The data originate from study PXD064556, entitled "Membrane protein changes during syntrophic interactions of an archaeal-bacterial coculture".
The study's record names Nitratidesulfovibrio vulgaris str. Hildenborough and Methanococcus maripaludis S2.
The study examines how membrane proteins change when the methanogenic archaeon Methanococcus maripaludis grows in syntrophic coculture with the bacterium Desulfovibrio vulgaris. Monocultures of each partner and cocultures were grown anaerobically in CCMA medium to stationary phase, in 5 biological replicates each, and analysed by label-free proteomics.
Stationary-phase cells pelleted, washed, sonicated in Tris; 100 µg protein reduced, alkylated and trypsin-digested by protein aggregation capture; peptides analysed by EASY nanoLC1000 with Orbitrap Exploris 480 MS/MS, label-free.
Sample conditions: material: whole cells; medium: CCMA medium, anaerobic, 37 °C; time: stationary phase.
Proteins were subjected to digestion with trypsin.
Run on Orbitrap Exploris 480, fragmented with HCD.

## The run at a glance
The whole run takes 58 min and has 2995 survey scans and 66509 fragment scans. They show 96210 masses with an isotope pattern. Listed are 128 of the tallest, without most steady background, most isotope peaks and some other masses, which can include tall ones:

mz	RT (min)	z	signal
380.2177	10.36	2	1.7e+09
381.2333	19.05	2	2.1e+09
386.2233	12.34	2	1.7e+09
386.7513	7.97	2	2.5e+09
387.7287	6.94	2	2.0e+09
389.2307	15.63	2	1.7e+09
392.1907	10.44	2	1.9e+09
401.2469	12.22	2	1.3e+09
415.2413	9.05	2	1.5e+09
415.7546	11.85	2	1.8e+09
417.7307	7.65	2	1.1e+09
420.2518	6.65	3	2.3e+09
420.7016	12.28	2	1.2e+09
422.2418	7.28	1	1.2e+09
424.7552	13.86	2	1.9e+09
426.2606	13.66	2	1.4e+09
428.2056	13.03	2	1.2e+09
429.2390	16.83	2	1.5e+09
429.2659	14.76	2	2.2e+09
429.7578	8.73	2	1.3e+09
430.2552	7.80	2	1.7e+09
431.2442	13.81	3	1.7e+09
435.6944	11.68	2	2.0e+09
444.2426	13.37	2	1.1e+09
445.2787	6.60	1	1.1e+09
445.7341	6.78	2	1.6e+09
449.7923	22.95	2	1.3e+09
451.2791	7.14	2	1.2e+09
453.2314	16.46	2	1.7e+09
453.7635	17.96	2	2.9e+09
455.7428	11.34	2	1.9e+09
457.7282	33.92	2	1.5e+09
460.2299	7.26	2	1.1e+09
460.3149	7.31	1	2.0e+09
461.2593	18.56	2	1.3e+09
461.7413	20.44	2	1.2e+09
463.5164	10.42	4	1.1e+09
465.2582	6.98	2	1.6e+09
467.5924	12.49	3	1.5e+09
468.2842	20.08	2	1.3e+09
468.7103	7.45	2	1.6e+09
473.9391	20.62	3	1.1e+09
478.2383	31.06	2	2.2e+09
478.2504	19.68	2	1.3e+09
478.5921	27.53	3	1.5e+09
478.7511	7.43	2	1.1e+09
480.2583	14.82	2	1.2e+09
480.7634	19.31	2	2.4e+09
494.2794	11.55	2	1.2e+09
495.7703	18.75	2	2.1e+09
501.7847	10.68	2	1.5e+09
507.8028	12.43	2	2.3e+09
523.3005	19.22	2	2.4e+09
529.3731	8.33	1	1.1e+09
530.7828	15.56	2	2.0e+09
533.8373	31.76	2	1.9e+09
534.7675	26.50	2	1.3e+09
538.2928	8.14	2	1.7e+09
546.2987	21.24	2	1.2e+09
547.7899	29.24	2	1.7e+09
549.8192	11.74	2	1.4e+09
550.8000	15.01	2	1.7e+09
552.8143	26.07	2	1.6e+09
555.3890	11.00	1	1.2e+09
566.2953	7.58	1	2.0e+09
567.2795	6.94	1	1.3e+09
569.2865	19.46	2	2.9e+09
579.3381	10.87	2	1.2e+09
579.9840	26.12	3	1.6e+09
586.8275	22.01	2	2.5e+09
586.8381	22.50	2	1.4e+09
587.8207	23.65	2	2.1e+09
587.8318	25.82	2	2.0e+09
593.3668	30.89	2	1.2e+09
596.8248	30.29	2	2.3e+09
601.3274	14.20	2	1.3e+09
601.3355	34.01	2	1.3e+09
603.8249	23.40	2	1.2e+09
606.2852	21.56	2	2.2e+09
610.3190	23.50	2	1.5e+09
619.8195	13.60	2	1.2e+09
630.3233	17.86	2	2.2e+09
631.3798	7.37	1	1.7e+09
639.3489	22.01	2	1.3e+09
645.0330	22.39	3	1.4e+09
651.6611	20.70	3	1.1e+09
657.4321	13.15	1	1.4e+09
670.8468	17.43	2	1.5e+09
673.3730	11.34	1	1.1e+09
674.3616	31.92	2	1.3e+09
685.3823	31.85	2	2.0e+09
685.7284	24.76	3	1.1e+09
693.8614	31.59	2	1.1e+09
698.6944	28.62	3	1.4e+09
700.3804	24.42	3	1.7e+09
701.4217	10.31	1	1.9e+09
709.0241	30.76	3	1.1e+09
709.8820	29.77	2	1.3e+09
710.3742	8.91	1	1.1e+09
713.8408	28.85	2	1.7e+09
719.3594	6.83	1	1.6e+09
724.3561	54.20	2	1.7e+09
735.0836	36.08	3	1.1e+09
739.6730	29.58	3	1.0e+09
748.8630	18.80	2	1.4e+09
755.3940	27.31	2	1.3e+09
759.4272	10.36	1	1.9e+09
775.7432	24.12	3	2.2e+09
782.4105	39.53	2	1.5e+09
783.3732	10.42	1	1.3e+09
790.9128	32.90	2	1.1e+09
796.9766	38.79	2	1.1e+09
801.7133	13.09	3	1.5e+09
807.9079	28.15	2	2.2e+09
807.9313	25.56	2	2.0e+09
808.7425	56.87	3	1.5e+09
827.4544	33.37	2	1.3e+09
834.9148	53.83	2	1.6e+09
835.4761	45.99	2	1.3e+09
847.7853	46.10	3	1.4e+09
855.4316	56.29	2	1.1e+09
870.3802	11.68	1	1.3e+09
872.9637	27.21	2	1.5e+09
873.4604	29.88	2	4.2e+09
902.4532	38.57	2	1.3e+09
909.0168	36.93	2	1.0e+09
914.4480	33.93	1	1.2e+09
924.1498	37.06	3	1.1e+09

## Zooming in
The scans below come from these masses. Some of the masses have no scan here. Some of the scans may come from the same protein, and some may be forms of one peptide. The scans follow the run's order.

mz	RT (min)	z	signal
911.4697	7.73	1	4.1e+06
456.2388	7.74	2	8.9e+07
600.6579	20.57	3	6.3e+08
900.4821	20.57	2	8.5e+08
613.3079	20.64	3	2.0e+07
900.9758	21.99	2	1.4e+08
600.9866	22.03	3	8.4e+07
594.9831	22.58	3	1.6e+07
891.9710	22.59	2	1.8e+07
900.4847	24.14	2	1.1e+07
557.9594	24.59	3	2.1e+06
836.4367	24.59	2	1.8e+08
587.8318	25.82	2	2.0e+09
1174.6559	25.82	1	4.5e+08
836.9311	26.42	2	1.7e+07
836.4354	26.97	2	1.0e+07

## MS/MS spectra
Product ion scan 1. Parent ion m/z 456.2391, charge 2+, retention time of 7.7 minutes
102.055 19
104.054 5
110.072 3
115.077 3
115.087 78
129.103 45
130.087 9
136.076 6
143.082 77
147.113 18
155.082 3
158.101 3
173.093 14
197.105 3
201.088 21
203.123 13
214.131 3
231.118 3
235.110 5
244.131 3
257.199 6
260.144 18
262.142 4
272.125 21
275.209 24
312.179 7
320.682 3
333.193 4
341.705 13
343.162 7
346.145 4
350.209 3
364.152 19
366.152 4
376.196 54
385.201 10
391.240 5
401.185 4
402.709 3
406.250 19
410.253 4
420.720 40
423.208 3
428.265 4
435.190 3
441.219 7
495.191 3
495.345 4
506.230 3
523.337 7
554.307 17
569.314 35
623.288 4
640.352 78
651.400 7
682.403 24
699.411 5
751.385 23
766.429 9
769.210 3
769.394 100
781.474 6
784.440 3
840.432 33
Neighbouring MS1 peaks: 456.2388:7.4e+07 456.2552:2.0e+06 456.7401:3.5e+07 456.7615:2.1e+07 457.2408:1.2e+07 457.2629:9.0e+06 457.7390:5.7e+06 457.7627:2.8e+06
Leading candidate: AAEAYMKK
Est. probability: 99%
From: Phosphate-binding protein (pstS, Q728X5, Nitratidesulfovibrio vulgaris)
Labelled peaks:
102.055 19 imm(E)
104.054 5 imm(M)
110.072 3 none
115.077 3 none
115.087 78 a2
129.103 45 y1-H2O
130.087 9 y1-NH3
136.076 6 imm(Y)
143.082 77 b2
147.113 18 y1
155.082 3 none
158.101 3 none
173.093 14 AE-CO internal
197.105 3 none
201.088 21 AE internal
203.123 13 none
214.131 3 none
231.118 3 none
235.110 5 AY internal
244.131 3 a3
257.199 6 y2-H2O
260.144 18 MK internal
262.142 4 none
272.125 21 b3
275.209 24 y2
312.179 7 none
320.682 3 y5²⁺
333.193 4 none
341.705 13 none
343.162 7 b4
346.145 4 none
350.209 3 none
364.152 19 EAY internal
366.152 4 AYM internal
376.196 54 y6-H2O²⁺
385.201 10 y6²⁺
391.240 5 none
401.185 4 none
402.709 3 none
406.250 19 y3
410.253 4 none
420.720 40 y7²⁺
423.208 3 YMK internal
428.265 4 none
435.190 3 AEAY internal
441.219 7 none
495.191 3 EAYM internal
495.345 4 none
506.230 3 b5
523.337 7 none
554.307 17 none
569.314 35 y4
623.288 4 none
640.352 78 y5
651.400 7 none
682.403 24 none
699.411 5 none
751.385 23 y6-H2O
766.429 9 none
769.210 3 none
769.394 100 y6
781.474 6 none
784.440 3 none
840.432 33 y7
Further peaks fit a co-eluting peptide: GRPVLQDK, charge 2, m/z 456.77; its peaks: 214.131: b2, 262.142: y2, 410.253: b4, 523.337: b5, 651.400: b6, 699.411: y6, 766.429: b7

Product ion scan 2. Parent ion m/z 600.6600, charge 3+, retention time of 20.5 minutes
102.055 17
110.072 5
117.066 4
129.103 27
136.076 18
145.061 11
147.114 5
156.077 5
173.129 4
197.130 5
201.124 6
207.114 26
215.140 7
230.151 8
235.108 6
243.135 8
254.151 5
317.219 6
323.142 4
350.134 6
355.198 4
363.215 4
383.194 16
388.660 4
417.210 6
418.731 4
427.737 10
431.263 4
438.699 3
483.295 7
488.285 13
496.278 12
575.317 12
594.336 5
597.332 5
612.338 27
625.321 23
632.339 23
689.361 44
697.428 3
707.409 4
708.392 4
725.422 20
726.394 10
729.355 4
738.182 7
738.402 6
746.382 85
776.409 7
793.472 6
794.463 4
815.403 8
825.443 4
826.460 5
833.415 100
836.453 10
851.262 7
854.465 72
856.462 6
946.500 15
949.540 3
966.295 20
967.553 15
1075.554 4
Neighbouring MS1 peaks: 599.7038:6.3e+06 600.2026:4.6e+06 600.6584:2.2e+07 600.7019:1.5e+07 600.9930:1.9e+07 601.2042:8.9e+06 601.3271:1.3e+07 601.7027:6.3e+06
Leading candidate: KTPGVEIEISGGGSGNGIK
Est. probability: 99%
From: Phosphate-binding protein (pstS, Q728X5, Nitratidesulfovibrio vulgaris)
Labelled peaks:
102.055 17 imm(E)
110.072 5 none
117.066 4 SG-CO internal
129.103 27 y1-H2O
136.076 18 none
145.061 11 SG internal
147.114 5 y1
156.077 5 none
173.129 4 IS-CO internal
197.130 5 none
201.124 6 IS internal
207.114 26 none
215.140 7 EI-CO internal
230.151 8 b2
235.108 6 none
243.135 8 EI internal
254.151 5 PGV internal
317.219 6 y3
323.142 4 none
350.134 6 none
355.198 4 TPGV internal
363.215 4 b7²⁺
383.194 16 PGVE internal
388.660 4 none
417.210 6 y10²⁺
418.731 4 b8-H2O²⁺
427.737 10 b8²⁺
431.263 4 y4
438.699 3 none
483.295 7 b5
488.285 13 y5
496.278 12 PGVEI internal
575.317 12 y6
594.336 5 none
597.332 5 none
612.338 27 b6
625.321 23 PGVEIE internal
632.339 23 y7
689.361 44 y8
697.428 3 a7
707.409 4 b7-H2O
708.392 4 b7-NH3
725.422 20 b7
726.394 10 none
729.355 4 y9-NH3
738.182 7 none
738.402 6 none
746.382 85 y9
776.409 7 none
793.472 6 none
794.463 4 none
815.403 8 y10-H2O
825.443 4 none
826.460 5 none
833.415 100 y10
836.453 10 b8-H2O
851.262 7 none
854.465 72 b8
856.462 6 none
946.500 15 y11
949.540 3 b9-H2O
966.295 20 none
967.553 15 b9
1075.554 4 none

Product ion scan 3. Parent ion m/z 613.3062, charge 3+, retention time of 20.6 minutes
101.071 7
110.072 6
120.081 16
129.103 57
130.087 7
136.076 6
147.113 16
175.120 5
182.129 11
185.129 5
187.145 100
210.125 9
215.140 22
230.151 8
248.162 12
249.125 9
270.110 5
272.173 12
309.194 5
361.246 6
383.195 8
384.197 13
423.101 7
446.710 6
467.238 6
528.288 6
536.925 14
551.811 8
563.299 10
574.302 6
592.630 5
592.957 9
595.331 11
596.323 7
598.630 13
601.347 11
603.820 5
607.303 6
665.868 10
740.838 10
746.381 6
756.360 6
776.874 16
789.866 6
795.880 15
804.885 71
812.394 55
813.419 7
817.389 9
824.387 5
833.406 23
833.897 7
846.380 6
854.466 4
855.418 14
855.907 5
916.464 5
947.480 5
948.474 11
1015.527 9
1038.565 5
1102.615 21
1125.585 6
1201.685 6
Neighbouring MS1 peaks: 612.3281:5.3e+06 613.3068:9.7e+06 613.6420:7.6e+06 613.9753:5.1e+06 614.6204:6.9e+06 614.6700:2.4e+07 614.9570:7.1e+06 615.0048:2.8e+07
Leading candidate: KTPGVEIEISGGGSGNGIK plus a calcium ion in place of two protons (+37.947 Da), site not determined
Est. probability: 40%
From: Phosphate-binding protein (pstS, Q728X5, Nitratidesulfovibrio vulgaris), if the peptide is right
Labelled peaks:
101.071 7 none
110.072 6 none
120.081 16 none
129.103 57 y1-H2O
130.087 7 y1-NH3
136.076 6 none
147.113 16 y1
175.120 5 none
182.129 11 none
185.129 5 none
187.145 100 none
210.125 9 none
215.140 22 none
230.151 8 b2
248.162 12 none
249.125 9 none
270.110 5 none
272.173 12 none
309.194 5 b3-H2O
361.246 6 none
383.195 8 none
384.197 13 none
423.101 7 none
446.710 6 b8²⁺
467.238 6 none
528.288 6 none
536.925 14 y17³⁺
551.811 8 none
563.299 10 none
574.302 6 none
592.630 5 none
592.957 9 none
595.331 11 none
596.323 7 none
598.630 13 none
601.347 11 none
603.820 5 none
607.303 6 precursor-H2O³⁺
665.868 10 none
740.838 10 none
746.381 6 y9
756.360 6 y16²⁺
776.874 16 none
789.866 6 b17²⁺
795.880 15 y17-H2O²⁺
804.885 71 y17²⁺
812.394 55 none
813.419 7 none
817.389 9 none
824.387 5 none
833.406 23 y10
833.897 7 none
846.380 6 none
854.466 4 none
855.418 14 y18²⁺
855.907 5 none
916.464 5 none
947.480 5 none
948.474 11 none
1015.527 9 none
1038.565 5 none
1102.615 21 none
1125.585 6 none
1201.685 6 none

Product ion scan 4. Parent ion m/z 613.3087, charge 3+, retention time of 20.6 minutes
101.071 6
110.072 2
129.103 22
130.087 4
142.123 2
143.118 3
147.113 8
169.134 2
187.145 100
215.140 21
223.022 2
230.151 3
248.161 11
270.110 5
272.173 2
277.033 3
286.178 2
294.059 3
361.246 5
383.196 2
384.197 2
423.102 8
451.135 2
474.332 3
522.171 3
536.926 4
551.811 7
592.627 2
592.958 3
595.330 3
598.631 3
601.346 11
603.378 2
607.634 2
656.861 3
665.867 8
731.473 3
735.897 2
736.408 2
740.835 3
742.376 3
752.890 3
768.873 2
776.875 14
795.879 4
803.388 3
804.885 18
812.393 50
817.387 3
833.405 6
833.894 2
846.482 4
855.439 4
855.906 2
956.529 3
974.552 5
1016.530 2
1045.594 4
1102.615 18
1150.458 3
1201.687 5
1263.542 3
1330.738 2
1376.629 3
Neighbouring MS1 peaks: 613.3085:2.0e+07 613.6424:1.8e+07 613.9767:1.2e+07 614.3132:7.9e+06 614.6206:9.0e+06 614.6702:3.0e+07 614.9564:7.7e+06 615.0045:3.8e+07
Leading candidate: YDDNEKARNAISNSLK
Est. probability: 15%
Next best: KTPGVEIEISGGGSGNGIK, carrying a calcium ion in place of two protons (+37.947 Da) at an undetermined site (prob. 15%)
Labelled peaks under the best match:
101.071 6 none
110.072 2 none
129.103 22 y1-H2O
130.087 4 y1-NH3
142.123 2 none
143.118 3 none
147.113 8 y1
169.134 2 none
187.145 100 none
215.140 21 none
223.022 2 none
230.151 3 none
248.161 11 none
270.110 5 none
272.173 2 none
277.033 3 none
286.178 2 none
294.059 3 none
361.246 5 none
383.196 2 none
384.197 2 none
423.102 8 none
451.135 2 none
474.332 3 none
522.171 3 none
536.926 4 none
551.811 7 none
592.627 2 none
592.958 3 none
595.330 3 none
598.631 3 none
601.346 11 y11²⁺
603.378 2 none
607.634 2 precursor-NH3³⁺
656.861 3 y12-H2O²⁺
665.867 8 y12²⁺
731.473 3 none
735.897 2 none
736.408 2 none
740.835 3 none
742.376 3 none
752.890 3 none
768.873 2 none
776.875 14 none
795.879 4 none
803.388 3 none
804.885 18 none
812.393 50 none
817.387 3 none
833.405 6 none
833.894 2 none
846.482 4 y8
855.439 4 none
855.906 2 none
956.529 3 none
974.552 5 none
1016.530 2 none
1045.594 4 none
1102.615 18 none
1150.458 3 none
1201.687 5 y11
1263.542 3 none
1330.738 2 y12
1376.629 3 none

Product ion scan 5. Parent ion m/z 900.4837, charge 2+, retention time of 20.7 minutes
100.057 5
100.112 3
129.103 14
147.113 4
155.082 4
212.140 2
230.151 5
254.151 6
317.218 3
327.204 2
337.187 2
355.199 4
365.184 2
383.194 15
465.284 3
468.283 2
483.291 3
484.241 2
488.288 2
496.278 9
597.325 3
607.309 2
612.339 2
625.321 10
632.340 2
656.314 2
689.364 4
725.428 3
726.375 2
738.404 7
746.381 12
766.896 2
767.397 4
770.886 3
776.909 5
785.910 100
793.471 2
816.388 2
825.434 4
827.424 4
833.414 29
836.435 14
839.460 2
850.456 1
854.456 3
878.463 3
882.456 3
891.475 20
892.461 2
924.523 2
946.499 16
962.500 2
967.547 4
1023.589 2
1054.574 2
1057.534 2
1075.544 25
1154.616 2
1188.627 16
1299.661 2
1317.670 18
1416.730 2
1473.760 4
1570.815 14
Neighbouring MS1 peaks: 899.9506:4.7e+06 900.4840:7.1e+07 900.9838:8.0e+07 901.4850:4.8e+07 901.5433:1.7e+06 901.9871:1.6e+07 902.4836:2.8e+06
Same neutral mass as scan 2, in a different charge state and at about the same time. Shared peaks include scan 2's y1, y3, y5, y7, y8, y9, y10 and y11.
Leading candidate: KTPGVEIEISGGGSGNGIK
Est. probability: 99%
From: Phosphate-binding protein (pstS, Q728X5, Nitratidesulfovibrio vulgaris)
Labelled peaks:
100.057 5 none
100.112 3 none
129.103 14 y1-H2O
147.113 4 y1
155.082 4 PG internal
212.140 2 b2-H2O
230.151 5 b2
254.151 6 PGV internal
317.218 3 y3
327.204 2 b3
337.187 2 none
355.199 4 TPGV internal
365.184 2 y9-NH3²⁺
383.194 15 PGVE internal
465.284 3 b5-H2O
468.283 2 none
483.291 3 b5
484.241 2 none
488.288 2 y5
496.278 9 PGVEI internal
597.325 3 none
607.309 2 none
612.339 2 b6
625.321 10 PGVEIE internal
632.340 2 y7
656.314 2 none
689.364 4 y8
725.428 3 b7
726.375 2 none
738.404 7 none
746.381 12 y9
766.896 2 none
767.397 4 none
770.886 3 b17²⁺
776.909 5 y17-H2O²⁺
785.910 100 y17²⁺
793.471 2 none
816.388 2 y10-NH3
825.434 4 none
827.424 4 b18²⁺
833.414 29 y10
836.435 14 y18²⁺
839.460 2 none
850.456 1 none
854.456 3 b8
878.463 3 none
882.456 3 none
891.475 20 precursor-H2O²⁺
892.461 2 none
924.523 2 none
946.499 16 y11
962.500 2 none
967.547 4 b9
1023.589 2 none
1054.574 2 b10
1057.534 2 y12-H2O
1075.544 25 y12
1154.616 2 none
1188.627 16 y13
1299.661 2 y14-H2O
1317.670 18 y14
1416.730 2 y15
1473.760 4 y16
1570.815 14 y17

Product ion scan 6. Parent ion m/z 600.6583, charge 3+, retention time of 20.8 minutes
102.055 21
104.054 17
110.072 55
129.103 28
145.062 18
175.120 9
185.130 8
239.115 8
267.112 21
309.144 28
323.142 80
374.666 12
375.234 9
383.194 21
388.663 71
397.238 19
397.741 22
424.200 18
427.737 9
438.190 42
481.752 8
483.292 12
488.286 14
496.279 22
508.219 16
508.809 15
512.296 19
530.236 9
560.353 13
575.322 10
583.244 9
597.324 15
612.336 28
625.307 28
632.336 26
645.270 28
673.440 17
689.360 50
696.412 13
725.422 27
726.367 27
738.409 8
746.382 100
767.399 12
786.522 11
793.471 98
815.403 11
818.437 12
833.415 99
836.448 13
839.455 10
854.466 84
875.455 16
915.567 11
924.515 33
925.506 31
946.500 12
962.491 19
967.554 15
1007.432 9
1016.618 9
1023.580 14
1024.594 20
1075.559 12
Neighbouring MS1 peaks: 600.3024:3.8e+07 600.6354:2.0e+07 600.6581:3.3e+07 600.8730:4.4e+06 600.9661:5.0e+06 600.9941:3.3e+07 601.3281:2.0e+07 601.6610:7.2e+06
Same neutral mass as scan 5, at another charge and at about the same time. Recurring here: that scan's b8, b9, y5, y7, y8, y9, y10 and y11.
Leading candidate: KTPGVEIEISGGGSGNGIK
Est. probability: 99%
From: Phosphate-binding protein (pstS, Q728X5, Nitratidesulfovibrio vulgaris)
Labelled peaks:
102.055 21 imm(E)
104.054 17 none
110.072 55 none
129.103 28 y1-H2O
145.062 18 none
175.120 9 none
185.130 8 none
239.115 8 none
267.112 21 none
309.144 28 none
323.142 80 none
374.666 12 none
375.234 9 none
383.194 21 PGVE internal
388.663 71 none
397.238 19 none
397.741 22 none
424.200 18 none
427.737 9 b8²⁺
438.190 42 none
481.752 8 none
483.292 12 b5
488.286 14 y5
496.279 22 PGVEI internal
508.219 16 none
508.809 15 none
512.296 19 none
530.236 9 none
560.353 13 none
575.322 10 y6
583.244 9 none
597.324 15 none
612.336 28 b6
625.307 28 none
632.336 26 y7
645.270 28 none
673.440 17 none
689.360 50 y8
696.412 13 none
725.422 27 b7
726.367 27 none
738.409 8 none
746.382 100 y9
767.399 12 none
786.522 11 none
793.471 98 none
815.403 11 y10-H2O
818.437 12 none
833.415 99 y10
836.448 13 none
839.455 10 none
854.466 84 b8
875.455 16 none
915.567 11 none
924.515 33 none
925.506 31 none
946.500 12 y11
962.491 19 none
967.554 15 b9
1007.432 9 none
1016.618 9 none
1023.580 14 none
1024.594 20 none
1075.559 12 none
Further peaks fit a co-eluting peptide: HEGPSHMVMPAIHLSR, charge 3, m/z 600.30; its peaks: 175.120: y1, 267.112: b2, 508.219: b5, 512.296: y4, 793.471: y7, 924.515: y8, 1023.580: y9

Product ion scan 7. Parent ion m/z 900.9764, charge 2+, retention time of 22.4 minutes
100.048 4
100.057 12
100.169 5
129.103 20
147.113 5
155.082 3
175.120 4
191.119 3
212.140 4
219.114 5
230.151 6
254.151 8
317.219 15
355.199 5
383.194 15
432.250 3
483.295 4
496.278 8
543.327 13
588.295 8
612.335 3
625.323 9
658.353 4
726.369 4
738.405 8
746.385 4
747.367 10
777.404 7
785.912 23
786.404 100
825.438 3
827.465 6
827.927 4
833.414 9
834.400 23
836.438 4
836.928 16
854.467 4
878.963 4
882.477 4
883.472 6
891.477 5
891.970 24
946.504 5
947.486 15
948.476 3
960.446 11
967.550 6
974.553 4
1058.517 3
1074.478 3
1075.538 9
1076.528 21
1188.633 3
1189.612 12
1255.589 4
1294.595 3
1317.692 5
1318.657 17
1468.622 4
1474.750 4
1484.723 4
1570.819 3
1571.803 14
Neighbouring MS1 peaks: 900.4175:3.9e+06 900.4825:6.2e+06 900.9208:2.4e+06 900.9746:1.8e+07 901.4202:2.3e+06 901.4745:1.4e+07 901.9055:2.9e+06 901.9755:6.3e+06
Against scan 2, this peptide measures about 0.98 Da heavier. Recurring here: that scan's b2, b5, b6, b8, b9, y1 and y3. Moved by the same mass: scan 2's y4 to 432.250, y9 to 747.367, y10 to 834.400, y11 to 947.486.
Leading candidate: KTPGVEIEISGGGSGN[Deamidated]GIK
Est. probability: 99%
From: Phosphate-binding protein (pstS, Q728X5, Nitratidesulfovibrio vulgaris)
Labelled peaks:
100.048 4 none
100.057 12 none
100.169 5 none
129.103 20 y1-H2O
147.113 5 y1
155.082 3 PG internal
175.120 4 none
191.119 3 none
212.140 4 b2-H2O
219.114 5 none
230.151 6 b2
254.151 8 PGV internal
317.219 15 y3
355.199 5 TPGV internal
383.194 15 PGVE internal
432.250 3 y4
483.295 4 b5
496.278 8 PGVEI internal
543.327 13 none
588.295 8 none
612.335 3 b6
625.323 9 PGVEIE internal
658.353 4 none
726.369 4 none
738.405 8 none
746.385 4 none
747.367 10 y9
777.404 7 y17-H2O²⁺
785.912 23 none
786.404 100 y17²⁺
825.438 3 none
827.465 6 none
827.927 4 b18²⁺
833.414 9 none
834.400 23 y10
836.438 4 none
836.928 16 y18²⁺
854.467 4 b8
878.963 4 none
882.477 4 none
883.472 6 none
891.477 5 none
891.970 24 precursor-H2O²⁺
946.504 5 none
947.486 15 y11
948.476 3 none
960.446 11 none
967.550 6 b9
974.553 4 none
1058.517 3 y12-H2O
1074.478 3 none
1075.538 9 none
1076.528 21 y12
1188.633 3 none
1189.612 12 y13
1255.589 4 none
1294.595 3 none
1317.692 5 none
1318.657 17 y14
1468.622 4 none
1474.750 4 y16
1484.723 4 b16
1570.819 3 none
1571.803 14 y17

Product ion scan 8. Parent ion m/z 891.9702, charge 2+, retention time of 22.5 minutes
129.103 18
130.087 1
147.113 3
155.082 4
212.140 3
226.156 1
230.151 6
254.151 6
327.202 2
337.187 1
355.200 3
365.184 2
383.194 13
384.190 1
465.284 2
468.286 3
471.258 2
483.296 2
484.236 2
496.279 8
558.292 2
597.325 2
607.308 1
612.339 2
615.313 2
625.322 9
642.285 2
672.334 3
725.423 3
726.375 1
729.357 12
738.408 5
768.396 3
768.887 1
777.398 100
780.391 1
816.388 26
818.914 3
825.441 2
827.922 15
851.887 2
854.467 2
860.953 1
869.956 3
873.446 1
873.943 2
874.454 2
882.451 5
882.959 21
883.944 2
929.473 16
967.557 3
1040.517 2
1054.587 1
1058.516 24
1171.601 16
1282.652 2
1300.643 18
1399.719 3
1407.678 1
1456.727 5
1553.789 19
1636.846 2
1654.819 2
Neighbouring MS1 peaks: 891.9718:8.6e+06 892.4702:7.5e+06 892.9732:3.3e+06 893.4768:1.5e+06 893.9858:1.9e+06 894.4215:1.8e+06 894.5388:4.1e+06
Against scan 5, the neutral mass is about 17.03 Da lighter. The peaks in common include scan 5's b3, b5, b6, b7, b8, b9, b10 and y1. Shifted by that mass, divided by the ion's charge: scan 5's b18²⁺ to 818.914, y5 to 471.258, y7 to 615.313, y8 to 672.334, y9 to 729.357.
Leading candidate: KTPGVEIEISGGGSGN[Ammonia-loss]GIK
Est. probability: 70%
From: Phosphate-binding protein (pstS, Q728X5, Nitratidesulfovibrio vulgaris), if the peptide is right
Labelled peaks:
129.103 18 y1-H2O
130.087 1 y1-NH3
147.113 3 y1
155.082 4 PG internal
212.140 3 b2-H2O
226.156 1 none
230.151 6 b2
254.151 6 PGV internal
327.202 2 b3
337.187 1 none
355.200 3 TPGV internal
365.184 2 y9²⁺
383.194 13 PGVE internal
384.190 1 none
465.284 2 b5-H2O
468.286 3 none
471.258 2 y5
483.296 2 b5
484.236 2 none
496.279 8 PGVEI internal
558.292 2 y6
597.325 2 none
607.308 1 none
612.339 2 b6
615.313 2 y7
625.322 9 PGVEIE internal
642.285 2 none
672.334 3 y8
725.423 3 b7
726.375 1 none
729.357 12 y9
738.408 5 none
768.396 3 y17-H2O²⁺
768.887 1 y17-NH3²⁺
777.398 100 y17²⁺
780.391 1 none
816.388 26 y10
818.914 3 b18²⁺
825.441 2 none
827.922 15 y18²⁺
851.887 2 none
854.467 2 b8
860.953 1 none
869.956 3 none
873.446 1 none
873.943 2 none
874.454 2 none
882.451 5 none
882.959 21 precursor-H2O²⁺
883.944 2 none
929.473 16 y11
967.557 3 b9
1040.517 2 none
1054.587 1 b10
1058.516 24 y12
1171.601 16 y13
1282.652 2 none
1300.643 18 y14
1399.719 3 y15
1407.678 1 none
1456.727 5 y16
1553.789 19 y17
1636.846 2 none
1654.819 2 none

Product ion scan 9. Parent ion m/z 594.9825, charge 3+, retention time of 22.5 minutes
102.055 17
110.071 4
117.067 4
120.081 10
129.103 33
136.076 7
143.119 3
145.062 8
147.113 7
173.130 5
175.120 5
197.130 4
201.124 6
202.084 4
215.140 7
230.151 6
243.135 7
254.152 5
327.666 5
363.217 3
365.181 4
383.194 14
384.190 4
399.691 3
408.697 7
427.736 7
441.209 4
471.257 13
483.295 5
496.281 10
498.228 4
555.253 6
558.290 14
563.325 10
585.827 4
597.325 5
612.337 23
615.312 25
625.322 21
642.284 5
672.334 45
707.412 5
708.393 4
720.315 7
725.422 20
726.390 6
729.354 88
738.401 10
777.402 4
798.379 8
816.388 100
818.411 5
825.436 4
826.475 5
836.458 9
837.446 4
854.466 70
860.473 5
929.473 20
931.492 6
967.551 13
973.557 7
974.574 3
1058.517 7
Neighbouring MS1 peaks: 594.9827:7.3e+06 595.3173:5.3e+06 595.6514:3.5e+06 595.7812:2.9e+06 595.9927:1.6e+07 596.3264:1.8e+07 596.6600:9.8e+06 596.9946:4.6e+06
Against scan 5, the neutral mass is about 17.03 Da lighter. The peaks in common include that scan's b2, b5, b6, b7, b8, b9 and y1. Shifted by that mass: scan 5's y5 to 471.257, y7 to 615.312, y8 to 672.334, y9 to 729.354, y10 to 816.388.
Leading candidate: KTPGVEIEISGGGSGN[Ammonia-loss]GIK
Est. probability: 70%
From: Phosphate-binding protein (pstS, Q728X5, Nitratidesulfovibrio vulgaris), if the peptide is right
Labelled peaks:
102.055 17 imm(E)
110.071 4 none
117.067 4 SG-CO internal
120.081 10 none
129.103 33 y1-H2O
136.076 7 none
143.119 3 none
145.062 8 SG internal
147.113 7 y1
173.130 5 IS-CO internal
175.120 5 none
197.130 4 none
201.124 6 IS internal
202.084 4 SGG internal
215.140 7 EI-CO internal
230.151 6 b2
243.135 7 EI internal
254.152 5 PGV internal
327.666 5 y8-H2O²⁺
363.217 3 b7²⁺
365.181 4 y9²⁺
383.194 14 PGVE internal
384.190 4 none
399.691 3 y10-H2O²⁺
408.697 7 y10²⁺
427.736 7 b8²⁺
441.209 4 none
471.257 13 y5
483.295 5 b5
496.281 10 PGVEI internal
498.228 4 none
555.253 6 none
558.290 14 y6
563.325 10 none
585.827 4 none
597.325 5 none
612.337 23 b6
615.312 25 y7
625.322 21 PGVEIE internal
642.284 5 none
672.334 45 y8
707.412 5 b7-H2O
708.393 4 b7-NH3
720.315 7 none
725.422 20 b7
726.390 6 none
729.354 88 y9
738.401 10 none
777.402 4 y17²⁺
798.379 8 y10-H2O
816.388 100 y10
818.411 5 none
825.436 4 none
826.475 5 a8
836.458 9 b8-H2O
837.446 4 b8-NH3
854.466 70 b8
860.473 5 none
929.473 20 y11
931.492 6 none
967.551 13 b9
973.557 7 none
974.574 3 none
1058.517 7 y12

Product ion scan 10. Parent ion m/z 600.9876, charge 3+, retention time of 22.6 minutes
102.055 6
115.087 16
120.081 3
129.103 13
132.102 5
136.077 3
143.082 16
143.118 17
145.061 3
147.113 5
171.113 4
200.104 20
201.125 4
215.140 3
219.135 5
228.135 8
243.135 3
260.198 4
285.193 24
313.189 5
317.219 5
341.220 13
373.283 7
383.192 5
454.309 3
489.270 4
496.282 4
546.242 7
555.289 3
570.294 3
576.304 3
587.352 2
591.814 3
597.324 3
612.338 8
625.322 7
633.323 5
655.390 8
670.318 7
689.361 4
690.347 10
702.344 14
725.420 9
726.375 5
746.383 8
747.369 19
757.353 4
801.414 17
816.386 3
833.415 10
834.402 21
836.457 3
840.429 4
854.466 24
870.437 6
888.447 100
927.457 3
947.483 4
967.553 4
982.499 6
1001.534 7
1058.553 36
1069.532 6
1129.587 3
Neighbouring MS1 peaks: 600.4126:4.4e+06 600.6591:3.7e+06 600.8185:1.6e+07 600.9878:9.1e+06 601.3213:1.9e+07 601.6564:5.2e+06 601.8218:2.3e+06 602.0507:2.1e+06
Same neutral mass as scan 7, at another charge and at about the same time. Recurring here: that scan's b6, b8, b9, y1, y3, y9, y10 and y11.
Leading candidate: KTPGVEIEISGGGSGN[Deamidated]GIK
Est. probability: 95%
From: Phosphate-binding protein (pstS, Q728X5, Nitratidesulfovibrio vulgaris)
Labelled peaks:
102.055 6 imm(E)
115.087 16 none
120.081 3 none
129.103 13 y1-H2O
132.102 5 none
136.077 3 none
143.082 16 none
143.118 17 none
145.061 3 none
147.113 5 y1
171.113 4 none
200.104 20 none
201.125 4 none
215.140 3 none
219.135 5 none
228.135 8 none
243.135 3 none
260.198 4 y2
285.193 24 none
313.189 5 none
317.219 5 y3
341.220 13 none
373.283 7 none
383.192 5 PGVE internal
454.309 3 none
489.270 4 y5
496.282 4 PGVEI internal
546.242 7 none
555.289 3 none
570.294 3 none
576.304 3 y6
587.352 2 none
591.814 3 none
597.324 3 none
612.338 8 b6
625.322 7 PGVEIE internal
633.323 5 y7
655.390 8 none
670.318 7 none
689.361 4 none
690.347 10 y8
702.344 14 none
725.420 9 b7
726.375 5 none
746.383 8 none
747.369 19 y9
757.353 4 none
801.414 17 none
816.386 3 y10-H2O
833.415 10 none
834.402 21 y10
836.457 3 b8-H2O
840.429 4 none
854.466 24 b8
870.437 6 none
888.447 100 none
927.457 3 none
947.483 4 y11
967.553 4 b9
982.499 6 none
1001.534 7 none
1058.553 36 none
1069.532 6 none
1129.587 3 none

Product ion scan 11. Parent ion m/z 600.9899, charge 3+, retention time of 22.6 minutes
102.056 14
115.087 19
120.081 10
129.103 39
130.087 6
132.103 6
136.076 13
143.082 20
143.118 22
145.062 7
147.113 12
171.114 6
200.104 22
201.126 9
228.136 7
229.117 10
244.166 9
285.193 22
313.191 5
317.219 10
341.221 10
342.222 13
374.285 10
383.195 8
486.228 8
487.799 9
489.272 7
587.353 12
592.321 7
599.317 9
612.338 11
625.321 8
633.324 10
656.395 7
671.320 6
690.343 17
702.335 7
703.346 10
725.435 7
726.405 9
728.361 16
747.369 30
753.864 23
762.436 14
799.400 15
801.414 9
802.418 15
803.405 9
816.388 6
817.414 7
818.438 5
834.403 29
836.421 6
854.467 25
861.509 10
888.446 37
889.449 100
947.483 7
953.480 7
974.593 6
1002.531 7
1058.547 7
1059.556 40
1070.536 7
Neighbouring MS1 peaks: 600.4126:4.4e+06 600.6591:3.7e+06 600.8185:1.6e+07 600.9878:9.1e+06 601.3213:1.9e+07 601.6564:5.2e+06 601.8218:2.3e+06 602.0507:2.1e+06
The same precursor as scan 10 and at about the same time. The peaks in common include scan 10's y1, y3, y5, y7, y8, y9, y10 and y11.
Leading candidate: KTPGVEIEISGGGSGN[Deamidated]GIK
Est. probability: 95%
From: Phosphate-binding protein (pstS, Q728X5, Nitratidesulfovibrio vulgaris)
Labelled peaks:
102.056 14 imm(E)
115.087 19 none
120.081 10 none
129.103 39 y1-H2O
130.087 6 y1-NH3
132.103 6 none
136.076 13 none
143.082 20 none
143.118 22 none
145.062 7 none
147.113 12 y1
171.114 6 none
200.104 22 none
201.126 9 none
228.136 7 none
229.117 10 none
244.166 9 none
285.193 22 none
313.191 5 none
317.219 10 y3
341.221 10 none
342.222 13 none
374.285 10 none
383.195 8 none
486.228 8 none
487.799 9 none
489.272 7 y5
587.353 12 none
592.321 7 none
599.317 9 none
612.338 11 b6
625.321 8 none
633.324 10 y7
656.395 7 none
671.320 6 none
690.343 17 y8
702.335 7 none
703.346 10 none
725.435 7 none
726.405 9 none
728.361 16 none
747.369 30 y9
753.864 23 none
762.436 14 none
799.400 15 none
801.414 9 none
802.418 15 none
803.405 9 none
816.388 6 y10-H2O
817.414 7 none
818.438 5 none
834.403 29 y10
836.421 6 none
854.467 25 b8
861.509 10 none
888.446 37 none
889.449 100 none
947.483 7 y11
953.480 7 none
974.593 6 none
1002.531 7 none
1058.547 7 none
1059.556 40 none
1070.536 7 none

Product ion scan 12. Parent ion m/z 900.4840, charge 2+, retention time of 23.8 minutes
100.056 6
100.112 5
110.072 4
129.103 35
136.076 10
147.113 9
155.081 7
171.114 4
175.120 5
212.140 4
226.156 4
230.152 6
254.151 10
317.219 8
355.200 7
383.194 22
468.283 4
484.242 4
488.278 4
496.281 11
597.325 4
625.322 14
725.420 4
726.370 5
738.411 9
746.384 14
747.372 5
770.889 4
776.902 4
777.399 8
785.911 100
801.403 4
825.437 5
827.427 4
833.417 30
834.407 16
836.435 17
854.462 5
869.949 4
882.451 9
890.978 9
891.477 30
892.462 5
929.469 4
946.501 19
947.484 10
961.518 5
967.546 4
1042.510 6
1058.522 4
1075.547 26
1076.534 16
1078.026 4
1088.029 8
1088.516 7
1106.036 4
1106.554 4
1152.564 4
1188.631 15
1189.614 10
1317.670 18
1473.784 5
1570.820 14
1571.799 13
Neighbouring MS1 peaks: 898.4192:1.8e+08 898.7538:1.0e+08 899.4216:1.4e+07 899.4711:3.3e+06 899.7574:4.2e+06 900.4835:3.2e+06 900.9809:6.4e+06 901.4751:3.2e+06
Same neutral mass as scan 6, at another charge, but 3 min later. Shared peaks include scan 6's b7, b8, b9, y5, y9, y10 and y11.
Leading candidate: KTPGVEIEISGGGSGNGIK
Est. probability: 99%
From: Phosphate-binding protein (pstS, Q728X5, Nitratidesulfovibrio vulgaris)
Labelled peaks:
100.056 6 none
100.112 5 none
110.072 4 none
129.103 35 y1-H2O
136.076 10 none
147.113 9 y1
155.081 7 PG internal
171.114 4 GI internal
175.120 5 none
212.140 4 b2-H2O
226.156 4 none
230.152 6 b2
254.151 10 PGV internal
317.219 8 y3
355.200 7 TPGV internal
383.194 22 PGVE internal
468.283 4 none
484.242 4 none
488.278 4 y5
496.281 11 PGVEI internal
597.325 4 none
625.322 14 PGVEIE internal
725.420 4 b7
726.370 5 none
738.411 9 none
746.384 14 y9
747.372 5 none
770.889 4 b17²⁺
776.902 4 y17-H2O²⁺
777.399 8 y17-NH3²⁺
785.911 100 y17²⁺
801.403 4 none
825.437 5 none
827.427 4 b18²⁺
833.417 30 y10
834.407 16 none
836.435 17 y18²⁺
854.462 5 b8
869.949 4 none
882.451 9 none
890.978 9 none
891.477 30 precursor-H2O²⁺
892.462 5 none
929.469 4 y11-NH3
946.501 19 y11
947.484 10 none
961.518 5 none
967.546 4 b9
1042.510 6 none
1058.522 4 y12-NH3
1075.547 26 y12
1076.534 16 none
1078.026 4 none
1088.029 8 none
1088.516 7 none
1106.036 4 none
1106.554 4 none
1152.564 4 none
1188.631 15 y13
1189.614 10 none
1317.670 18 y14
1473.784 5 y16
1570.820 14 y17
1571.799 13 none

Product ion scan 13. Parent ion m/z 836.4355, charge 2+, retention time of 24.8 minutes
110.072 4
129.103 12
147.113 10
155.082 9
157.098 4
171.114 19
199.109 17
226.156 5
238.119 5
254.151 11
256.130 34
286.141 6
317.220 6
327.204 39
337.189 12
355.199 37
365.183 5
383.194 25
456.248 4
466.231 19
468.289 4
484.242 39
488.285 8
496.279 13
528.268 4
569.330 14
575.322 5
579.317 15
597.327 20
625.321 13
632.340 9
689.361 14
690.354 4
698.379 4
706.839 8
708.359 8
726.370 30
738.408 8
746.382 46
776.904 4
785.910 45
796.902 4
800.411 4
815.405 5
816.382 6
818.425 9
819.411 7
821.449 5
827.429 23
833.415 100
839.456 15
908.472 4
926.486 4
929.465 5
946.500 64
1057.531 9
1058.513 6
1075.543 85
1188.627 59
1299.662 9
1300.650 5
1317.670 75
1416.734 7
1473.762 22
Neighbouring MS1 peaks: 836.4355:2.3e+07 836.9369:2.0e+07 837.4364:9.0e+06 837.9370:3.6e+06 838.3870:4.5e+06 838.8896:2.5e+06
Relative to scan 5, this peptide measures about 128.10 Da lighter. Recurring here: scan 5's y10, y11, y12, y13, y14, y15, y16 and y17²⁺. Moved by the same mass: scan 5's b3 to 199.109 (b2 here), b5 to 355.199 (b4 here), b6 to 484.242 (b5 here), b7 to 597.327 (b6 here), b8 to 726.370 (b7 here).
Leading candidate: TPGVEIEISGGGSGNGIK
Est. probability: 99%
From: Phosphate-binding protein (pstS, Q728X5, Nitratidesulfovibrio vulgaris)
Labelled peaks:
110.072 4 none
129.103 12 y1-H2O
147.113 10 y1
155.082 9 PG internal
157.098 4 GV internal
171.114 19 a2
199.109 17 b2
226.156 5 none
238.119 5 b3-H2O
254.151 11 PGV internal
256.130 34 b3
286.141 6 GVE internal
317.220 6 y3
327.204 39 a4
337.189 12 b4-H2O
355.199 37 b4
365.183 5 y9-NH3²⁺
383.194 25 PGVE internal
456.248 4 a5
466.231 19 b5-H2O
468.289 4 none
484.242 39 b5
488.285 8 y5
496.279 13 PGVEI internal
528.268 4 none
569.330 14 a6
575.322 5 y6
579.317 15 b6-H2O
597.327 20 b6
625.321 13 PGVEIE internal
632.340 9 y7
689.361 14 y8
690.354 4 none
698.379 4 a7
706.839 8 none
708.359 8 b7-H2O
726.370 30 b7
738.408 8 none
746.382 46 y9
776.904 4 y17-H2O²⁺
785.910 45 y17²⁺
796.902 4 none
800.411 4 none
815.405 5 y10-H2O
816.382 6 y10-NH3
818.425 9 none
819.411 7 none
821.449 5 b8-H2O
827.429 23 precursor-H2O²⁺
833.415 100 y10
839.456 15 b8
908.472 4 b9-H2O
926.486 4 b9
929.465 5 y11-NH3
946.500 64 y11
1057.531 9 y12-H2O
1058.513 6 y12-NH3
1075.543 85 y12
1188.627 59 y13
1299.662 9 y14-H2O
1300.650 5 y14-NH3
1317.670 75 y14
1416.734 7 y15
1473.762 22 y16

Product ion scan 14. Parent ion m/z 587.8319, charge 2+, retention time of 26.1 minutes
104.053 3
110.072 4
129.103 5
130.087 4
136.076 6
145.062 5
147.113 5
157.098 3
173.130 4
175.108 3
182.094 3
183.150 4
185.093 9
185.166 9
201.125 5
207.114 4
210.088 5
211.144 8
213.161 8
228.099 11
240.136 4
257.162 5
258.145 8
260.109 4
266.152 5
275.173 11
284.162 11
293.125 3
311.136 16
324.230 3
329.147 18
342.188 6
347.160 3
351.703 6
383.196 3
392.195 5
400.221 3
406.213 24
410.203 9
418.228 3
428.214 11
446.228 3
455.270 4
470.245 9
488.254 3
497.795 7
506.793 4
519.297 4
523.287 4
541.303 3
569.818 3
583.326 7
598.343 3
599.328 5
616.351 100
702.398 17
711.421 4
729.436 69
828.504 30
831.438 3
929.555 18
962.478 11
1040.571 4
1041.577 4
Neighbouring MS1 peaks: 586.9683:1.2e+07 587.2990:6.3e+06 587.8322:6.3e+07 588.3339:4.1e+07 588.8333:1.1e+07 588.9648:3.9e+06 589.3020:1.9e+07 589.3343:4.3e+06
Leading candidate: GSTTVLPIMQK
Est. probability: 99%
From: Phosphate-binding protein (pstS, Q728X5, Nitratidesulfovibrio vulgaris)
Labelled peaks:
104.053 3 imm(M)
110.072 4 none
129.103 5 y1-H2O
130.087 4 y1-NH3
136.076 6 none
145.062 5 b2
147.113 5 y1
157.098 3 none
173.130 4 TV-CO internal
175.108 3 none
182.094 3 none
183.150 4 LP-CO internal
185.093 9 none
185.166 9 VL-CO internal
201.125 5 TV internal
207.114 4 none
210.088 5 none
211.144 8 LP internal
213.161 8 VL internal
228.099 11 b3-H2O
240.136 4 none
257.162 5 y2-H2O
258.145 8 y2-NH3
260.109 4 MQ internal
266.152 5 none
275.173 11 y2
284.162 11 none
293.125 3 none
311.136 16 none
324.230 3 LPI internal
329.147 18 b4-H2O
342.188 6 PIM internal
347.160 3 b4
351.703 6 none
383.196 3 none
392.195 5 none
400.221 3 none
406.213 24 y3
410.203 9 none
418.228 3 a5
428.214 11 b5-H2O
446.228 3 b5
455.270 4 LPIM internal
470.245 9 PIMQ internal
488.254 3 none
497.795 7 none
506.793 4 y9-H2O²⁺
519.297 4 y4
523.287 4 none
541.303 3 b6-H2O
569.818 3 none
583.326 7 none
598.343 3 none
599.328 5 y5-NH3
616.351 100 y5
702.398 17 none
711.421 4 none
729.436 69 y6
828.504 30 y7
831.438 3 none
929.555 18 y8
962.478 11 none
1040.571 4 none
1041.577 4 none

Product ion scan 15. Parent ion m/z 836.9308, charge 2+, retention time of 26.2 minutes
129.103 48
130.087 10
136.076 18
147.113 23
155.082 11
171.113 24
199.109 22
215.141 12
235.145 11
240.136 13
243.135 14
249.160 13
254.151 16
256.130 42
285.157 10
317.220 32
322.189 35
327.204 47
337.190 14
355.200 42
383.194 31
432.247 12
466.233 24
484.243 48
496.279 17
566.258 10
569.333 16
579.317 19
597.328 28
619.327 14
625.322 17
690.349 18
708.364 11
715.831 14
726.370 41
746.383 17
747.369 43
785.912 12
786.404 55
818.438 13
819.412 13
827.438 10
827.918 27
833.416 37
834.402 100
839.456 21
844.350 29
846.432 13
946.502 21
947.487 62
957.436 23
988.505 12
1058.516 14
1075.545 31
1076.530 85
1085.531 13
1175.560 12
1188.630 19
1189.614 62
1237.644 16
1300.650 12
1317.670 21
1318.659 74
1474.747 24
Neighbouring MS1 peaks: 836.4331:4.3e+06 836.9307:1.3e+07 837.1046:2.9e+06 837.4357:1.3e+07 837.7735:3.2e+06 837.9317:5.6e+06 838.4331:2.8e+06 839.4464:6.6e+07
Compared with scan 13, this peptide measures about 0.99 Da heavier. The peaks in common include that scan's b3, b4, b5, b6, b7, b8, y1 and y3. Moved by the same mass: that scan's y8 to 690.349, y9 to 747.369, y10 to 834.402, y11 to 947.487, y12 to 1076.530.
Leading candidate: TPGVEIEISGGGSGN[Deamidated]GIK
Est. probability: 98%
From: Phosphate-binding protein (pstS, Q728X5, Nitratidesulfovibrio vulgaris)
Labelled peaks:
129.103 48 y1-H2O
130.087 10 y1-NH3
136.076 18 none
147.113 23 y1
155.082 11 PG internal
171.113 24 a2
199.109 22 b2
215.141 12 EI-CO internal
235.145 11 none
240.136 13 none
243.135 14 EI internal
249.160 13 none
254.151 16 PGV internal
256.130 42 b3
285.157 10 none
317.220 32 y3
322.189 35 none
327.204 47 a4
337.190 14 b4-H2O
355.200 42 b4
383.194 31 PGVE internal
432.247 12 y4
466.233 24 b5-H2O
484.243 48 b5
496.279 17 PGVEI internal
566.258 10 none
569.333 16 a6
579.317 19 b6-H2O
597.328 28 b6
619.327 14 none
625.322 17 PGVEIE internal
690.349 18 y8
708.364 11 b7-H2O
715.831 14 none
726.370 41 b7
746.383 17 none
747.369 43 y9
785.912 12 none
786.404 55 y17²⁺
818.438 13 none
819.412 13 none
827.438 10 none
827.918 27 precursor-H2O²⁺
833.416 37 none
834.402 100 y10
839.456 21 b8
844.350 29 none
846.432 13 none
946.502 21 none
947.487 62 y11
957.436 23 none
988.505 12 none
1058.516 14 y12-H2O
1075.545 31 none
1076.530 85 y12
1085.531 13 none
1175.560 12 none
1188.630 19 none
1189.614 62 y13
1237.644 16 none
1300.650 12 y14-H2O
1317.670 21 none
1318.659 74 y14
1474.747 24 y16

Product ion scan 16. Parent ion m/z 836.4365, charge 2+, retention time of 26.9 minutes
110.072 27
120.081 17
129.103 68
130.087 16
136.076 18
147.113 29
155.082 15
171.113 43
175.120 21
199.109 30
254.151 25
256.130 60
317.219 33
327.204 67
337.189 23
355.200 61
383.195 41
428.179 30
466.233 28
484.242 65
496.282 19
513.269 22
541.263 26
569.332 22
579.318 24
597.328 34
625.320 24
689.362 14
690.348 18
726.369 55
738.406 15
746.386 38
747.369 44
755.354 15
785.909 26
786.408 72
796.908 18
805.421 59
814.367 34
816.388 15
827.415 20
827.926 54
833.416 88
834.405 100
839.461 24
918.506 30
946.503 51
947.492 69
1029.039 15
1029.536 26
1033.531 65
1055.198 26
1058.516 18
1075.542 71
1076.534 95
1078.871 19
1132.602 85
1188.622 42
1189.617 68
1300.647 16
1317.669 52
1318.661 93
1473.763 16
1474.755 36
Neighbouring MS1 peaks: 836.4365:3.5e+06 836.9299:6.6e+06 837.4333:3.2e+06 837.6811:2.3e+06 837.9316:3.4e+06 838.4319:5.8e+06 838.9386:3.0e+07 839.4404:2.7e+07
Same precursor as scan 13, but 2 min later. Recurring here: scan 13's y9, y10, y11, y12, y13, y14, y16 and y17²⁺.
Leading candidate: TPGVEIEISGGGSGNGIK
Est. probability: 99%
From: Phosphate-binding protein (pstS, Q728X5, Nitratidesulfovibrio vulgaris)
Labelled peaks:
110.072 27 none
120.081 17 none
129.103 68 y1-H2O
130.087 16 y1-NH3
136.076 18 none
147.113 29 y1
155.082 15 PG internal
171.113 43 a2
175.120 21 none
199.109 30 b2
254.151 25 PGV internal
256.130 60 b3
317.219 33 y3
327.204 67 a4
337.189 23 b4-H2O
355.200 61 b4
383.195 41 PGVE internal
428.179 30 none
466.233 28 b5-H2O
484.242 65 b5
496.282 19 PGVEI internal
513.269 22 none
541.263 26 none
569.332 22 a6
579.318 24 b6-H2O
597.328 34 b6
625.320 24 PGVEIE internal
689.362 14 y8
690.348 18 none
726.369 55 b7
738.406 15 none
746.386 38 y9
747.369 44 none
755.354 15 none
785.909 26 y17²⁺
786.408 72 none
796.908 18 none
805.421 59 none
814.367 34 none
816.388 15 y10-NH3
827.415 20 none
827.926 54 precursor-NH3²⁺
833.416 88 y10
834.405 100 none
839.461 24 b8
918.506 30 none
946.503 51 y11
947.492 69 none
1029.039 15 none
1029.536 26 none
1033.531 65 none
1055.198 26 none
1058.516 18 y12-NH3
1075.542 71 y12
1076.534 95 none
1078.871 19 none
1132.602 85 none
1188.622 42 y13
1189.617 68 none
1300.647 16 y14-NH3
1317.669 52 y14
1318.661 93 none
1473.763 16 y16
1474.755 36 none

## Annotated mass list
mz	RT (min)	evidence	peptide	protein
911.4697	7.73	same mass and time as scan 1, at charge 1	AAEAYMKK	pstS
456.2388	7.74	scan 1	AAEAYMKK	pstS
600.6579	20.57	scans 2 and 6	KTPGVEIEISGGGSGNGIK	pstS
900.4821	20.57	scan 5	KTPGVEIEISGGGSGNGIK	pstS
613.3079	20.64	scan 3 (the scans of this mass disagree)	KTPGVEIEISGGGSGNGIK plus a calcium ion in place of two protons (+37.947 Da), site not determined (only a guess)	pstS, if the peptide is right
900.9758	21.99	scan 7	KTPGVEIEISGGGSGN[Deamidated]GIK	pstS
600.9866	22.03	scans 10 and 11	KTPGVEIEISGGGSGN[Deamidated]GIK	pstS
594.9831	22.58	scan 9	KTPGVEIEISGGGSGN[Ammonia-loss]GIK (uncertain)	pstS, if the peptide is right
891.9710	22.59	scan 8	KTPGVEIEISGGGSGN[Ammonia-loss]GIK (uncertain)	pstS, if the peptide is right
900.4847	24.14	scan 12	KTPGVEIEISGGGSGNGIK	pstS
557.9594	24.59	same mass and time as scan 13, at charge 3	TPGVEIEISGGGSGNGIK	pstS
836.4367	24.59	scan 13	TPGVEIEISGGGSGNGIK	pstS
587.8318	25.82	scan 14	GSTTVLPIMQK	pstS
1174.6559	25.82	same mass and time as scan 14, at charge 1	GSTTVLPIMQK	pstS
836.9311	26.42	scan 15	TPGVEIEISGGGSGN[Deamidated]GIK	pstS
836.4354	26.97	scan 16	TPGVEIEISGGGSGNGIK	pstS

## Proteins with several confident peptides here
- Scans 1, 2, 5, 6, 7, 10, 11, 12, 13, 14, 15 and 16: 4 peptides of Phosphate-binding protein (pstS, Q728X5, Nitratidesulfovibrio vulgaris). These scans cover residues 30-66 of its 270 residues. Scans 3, 8 and 9 may belong here too.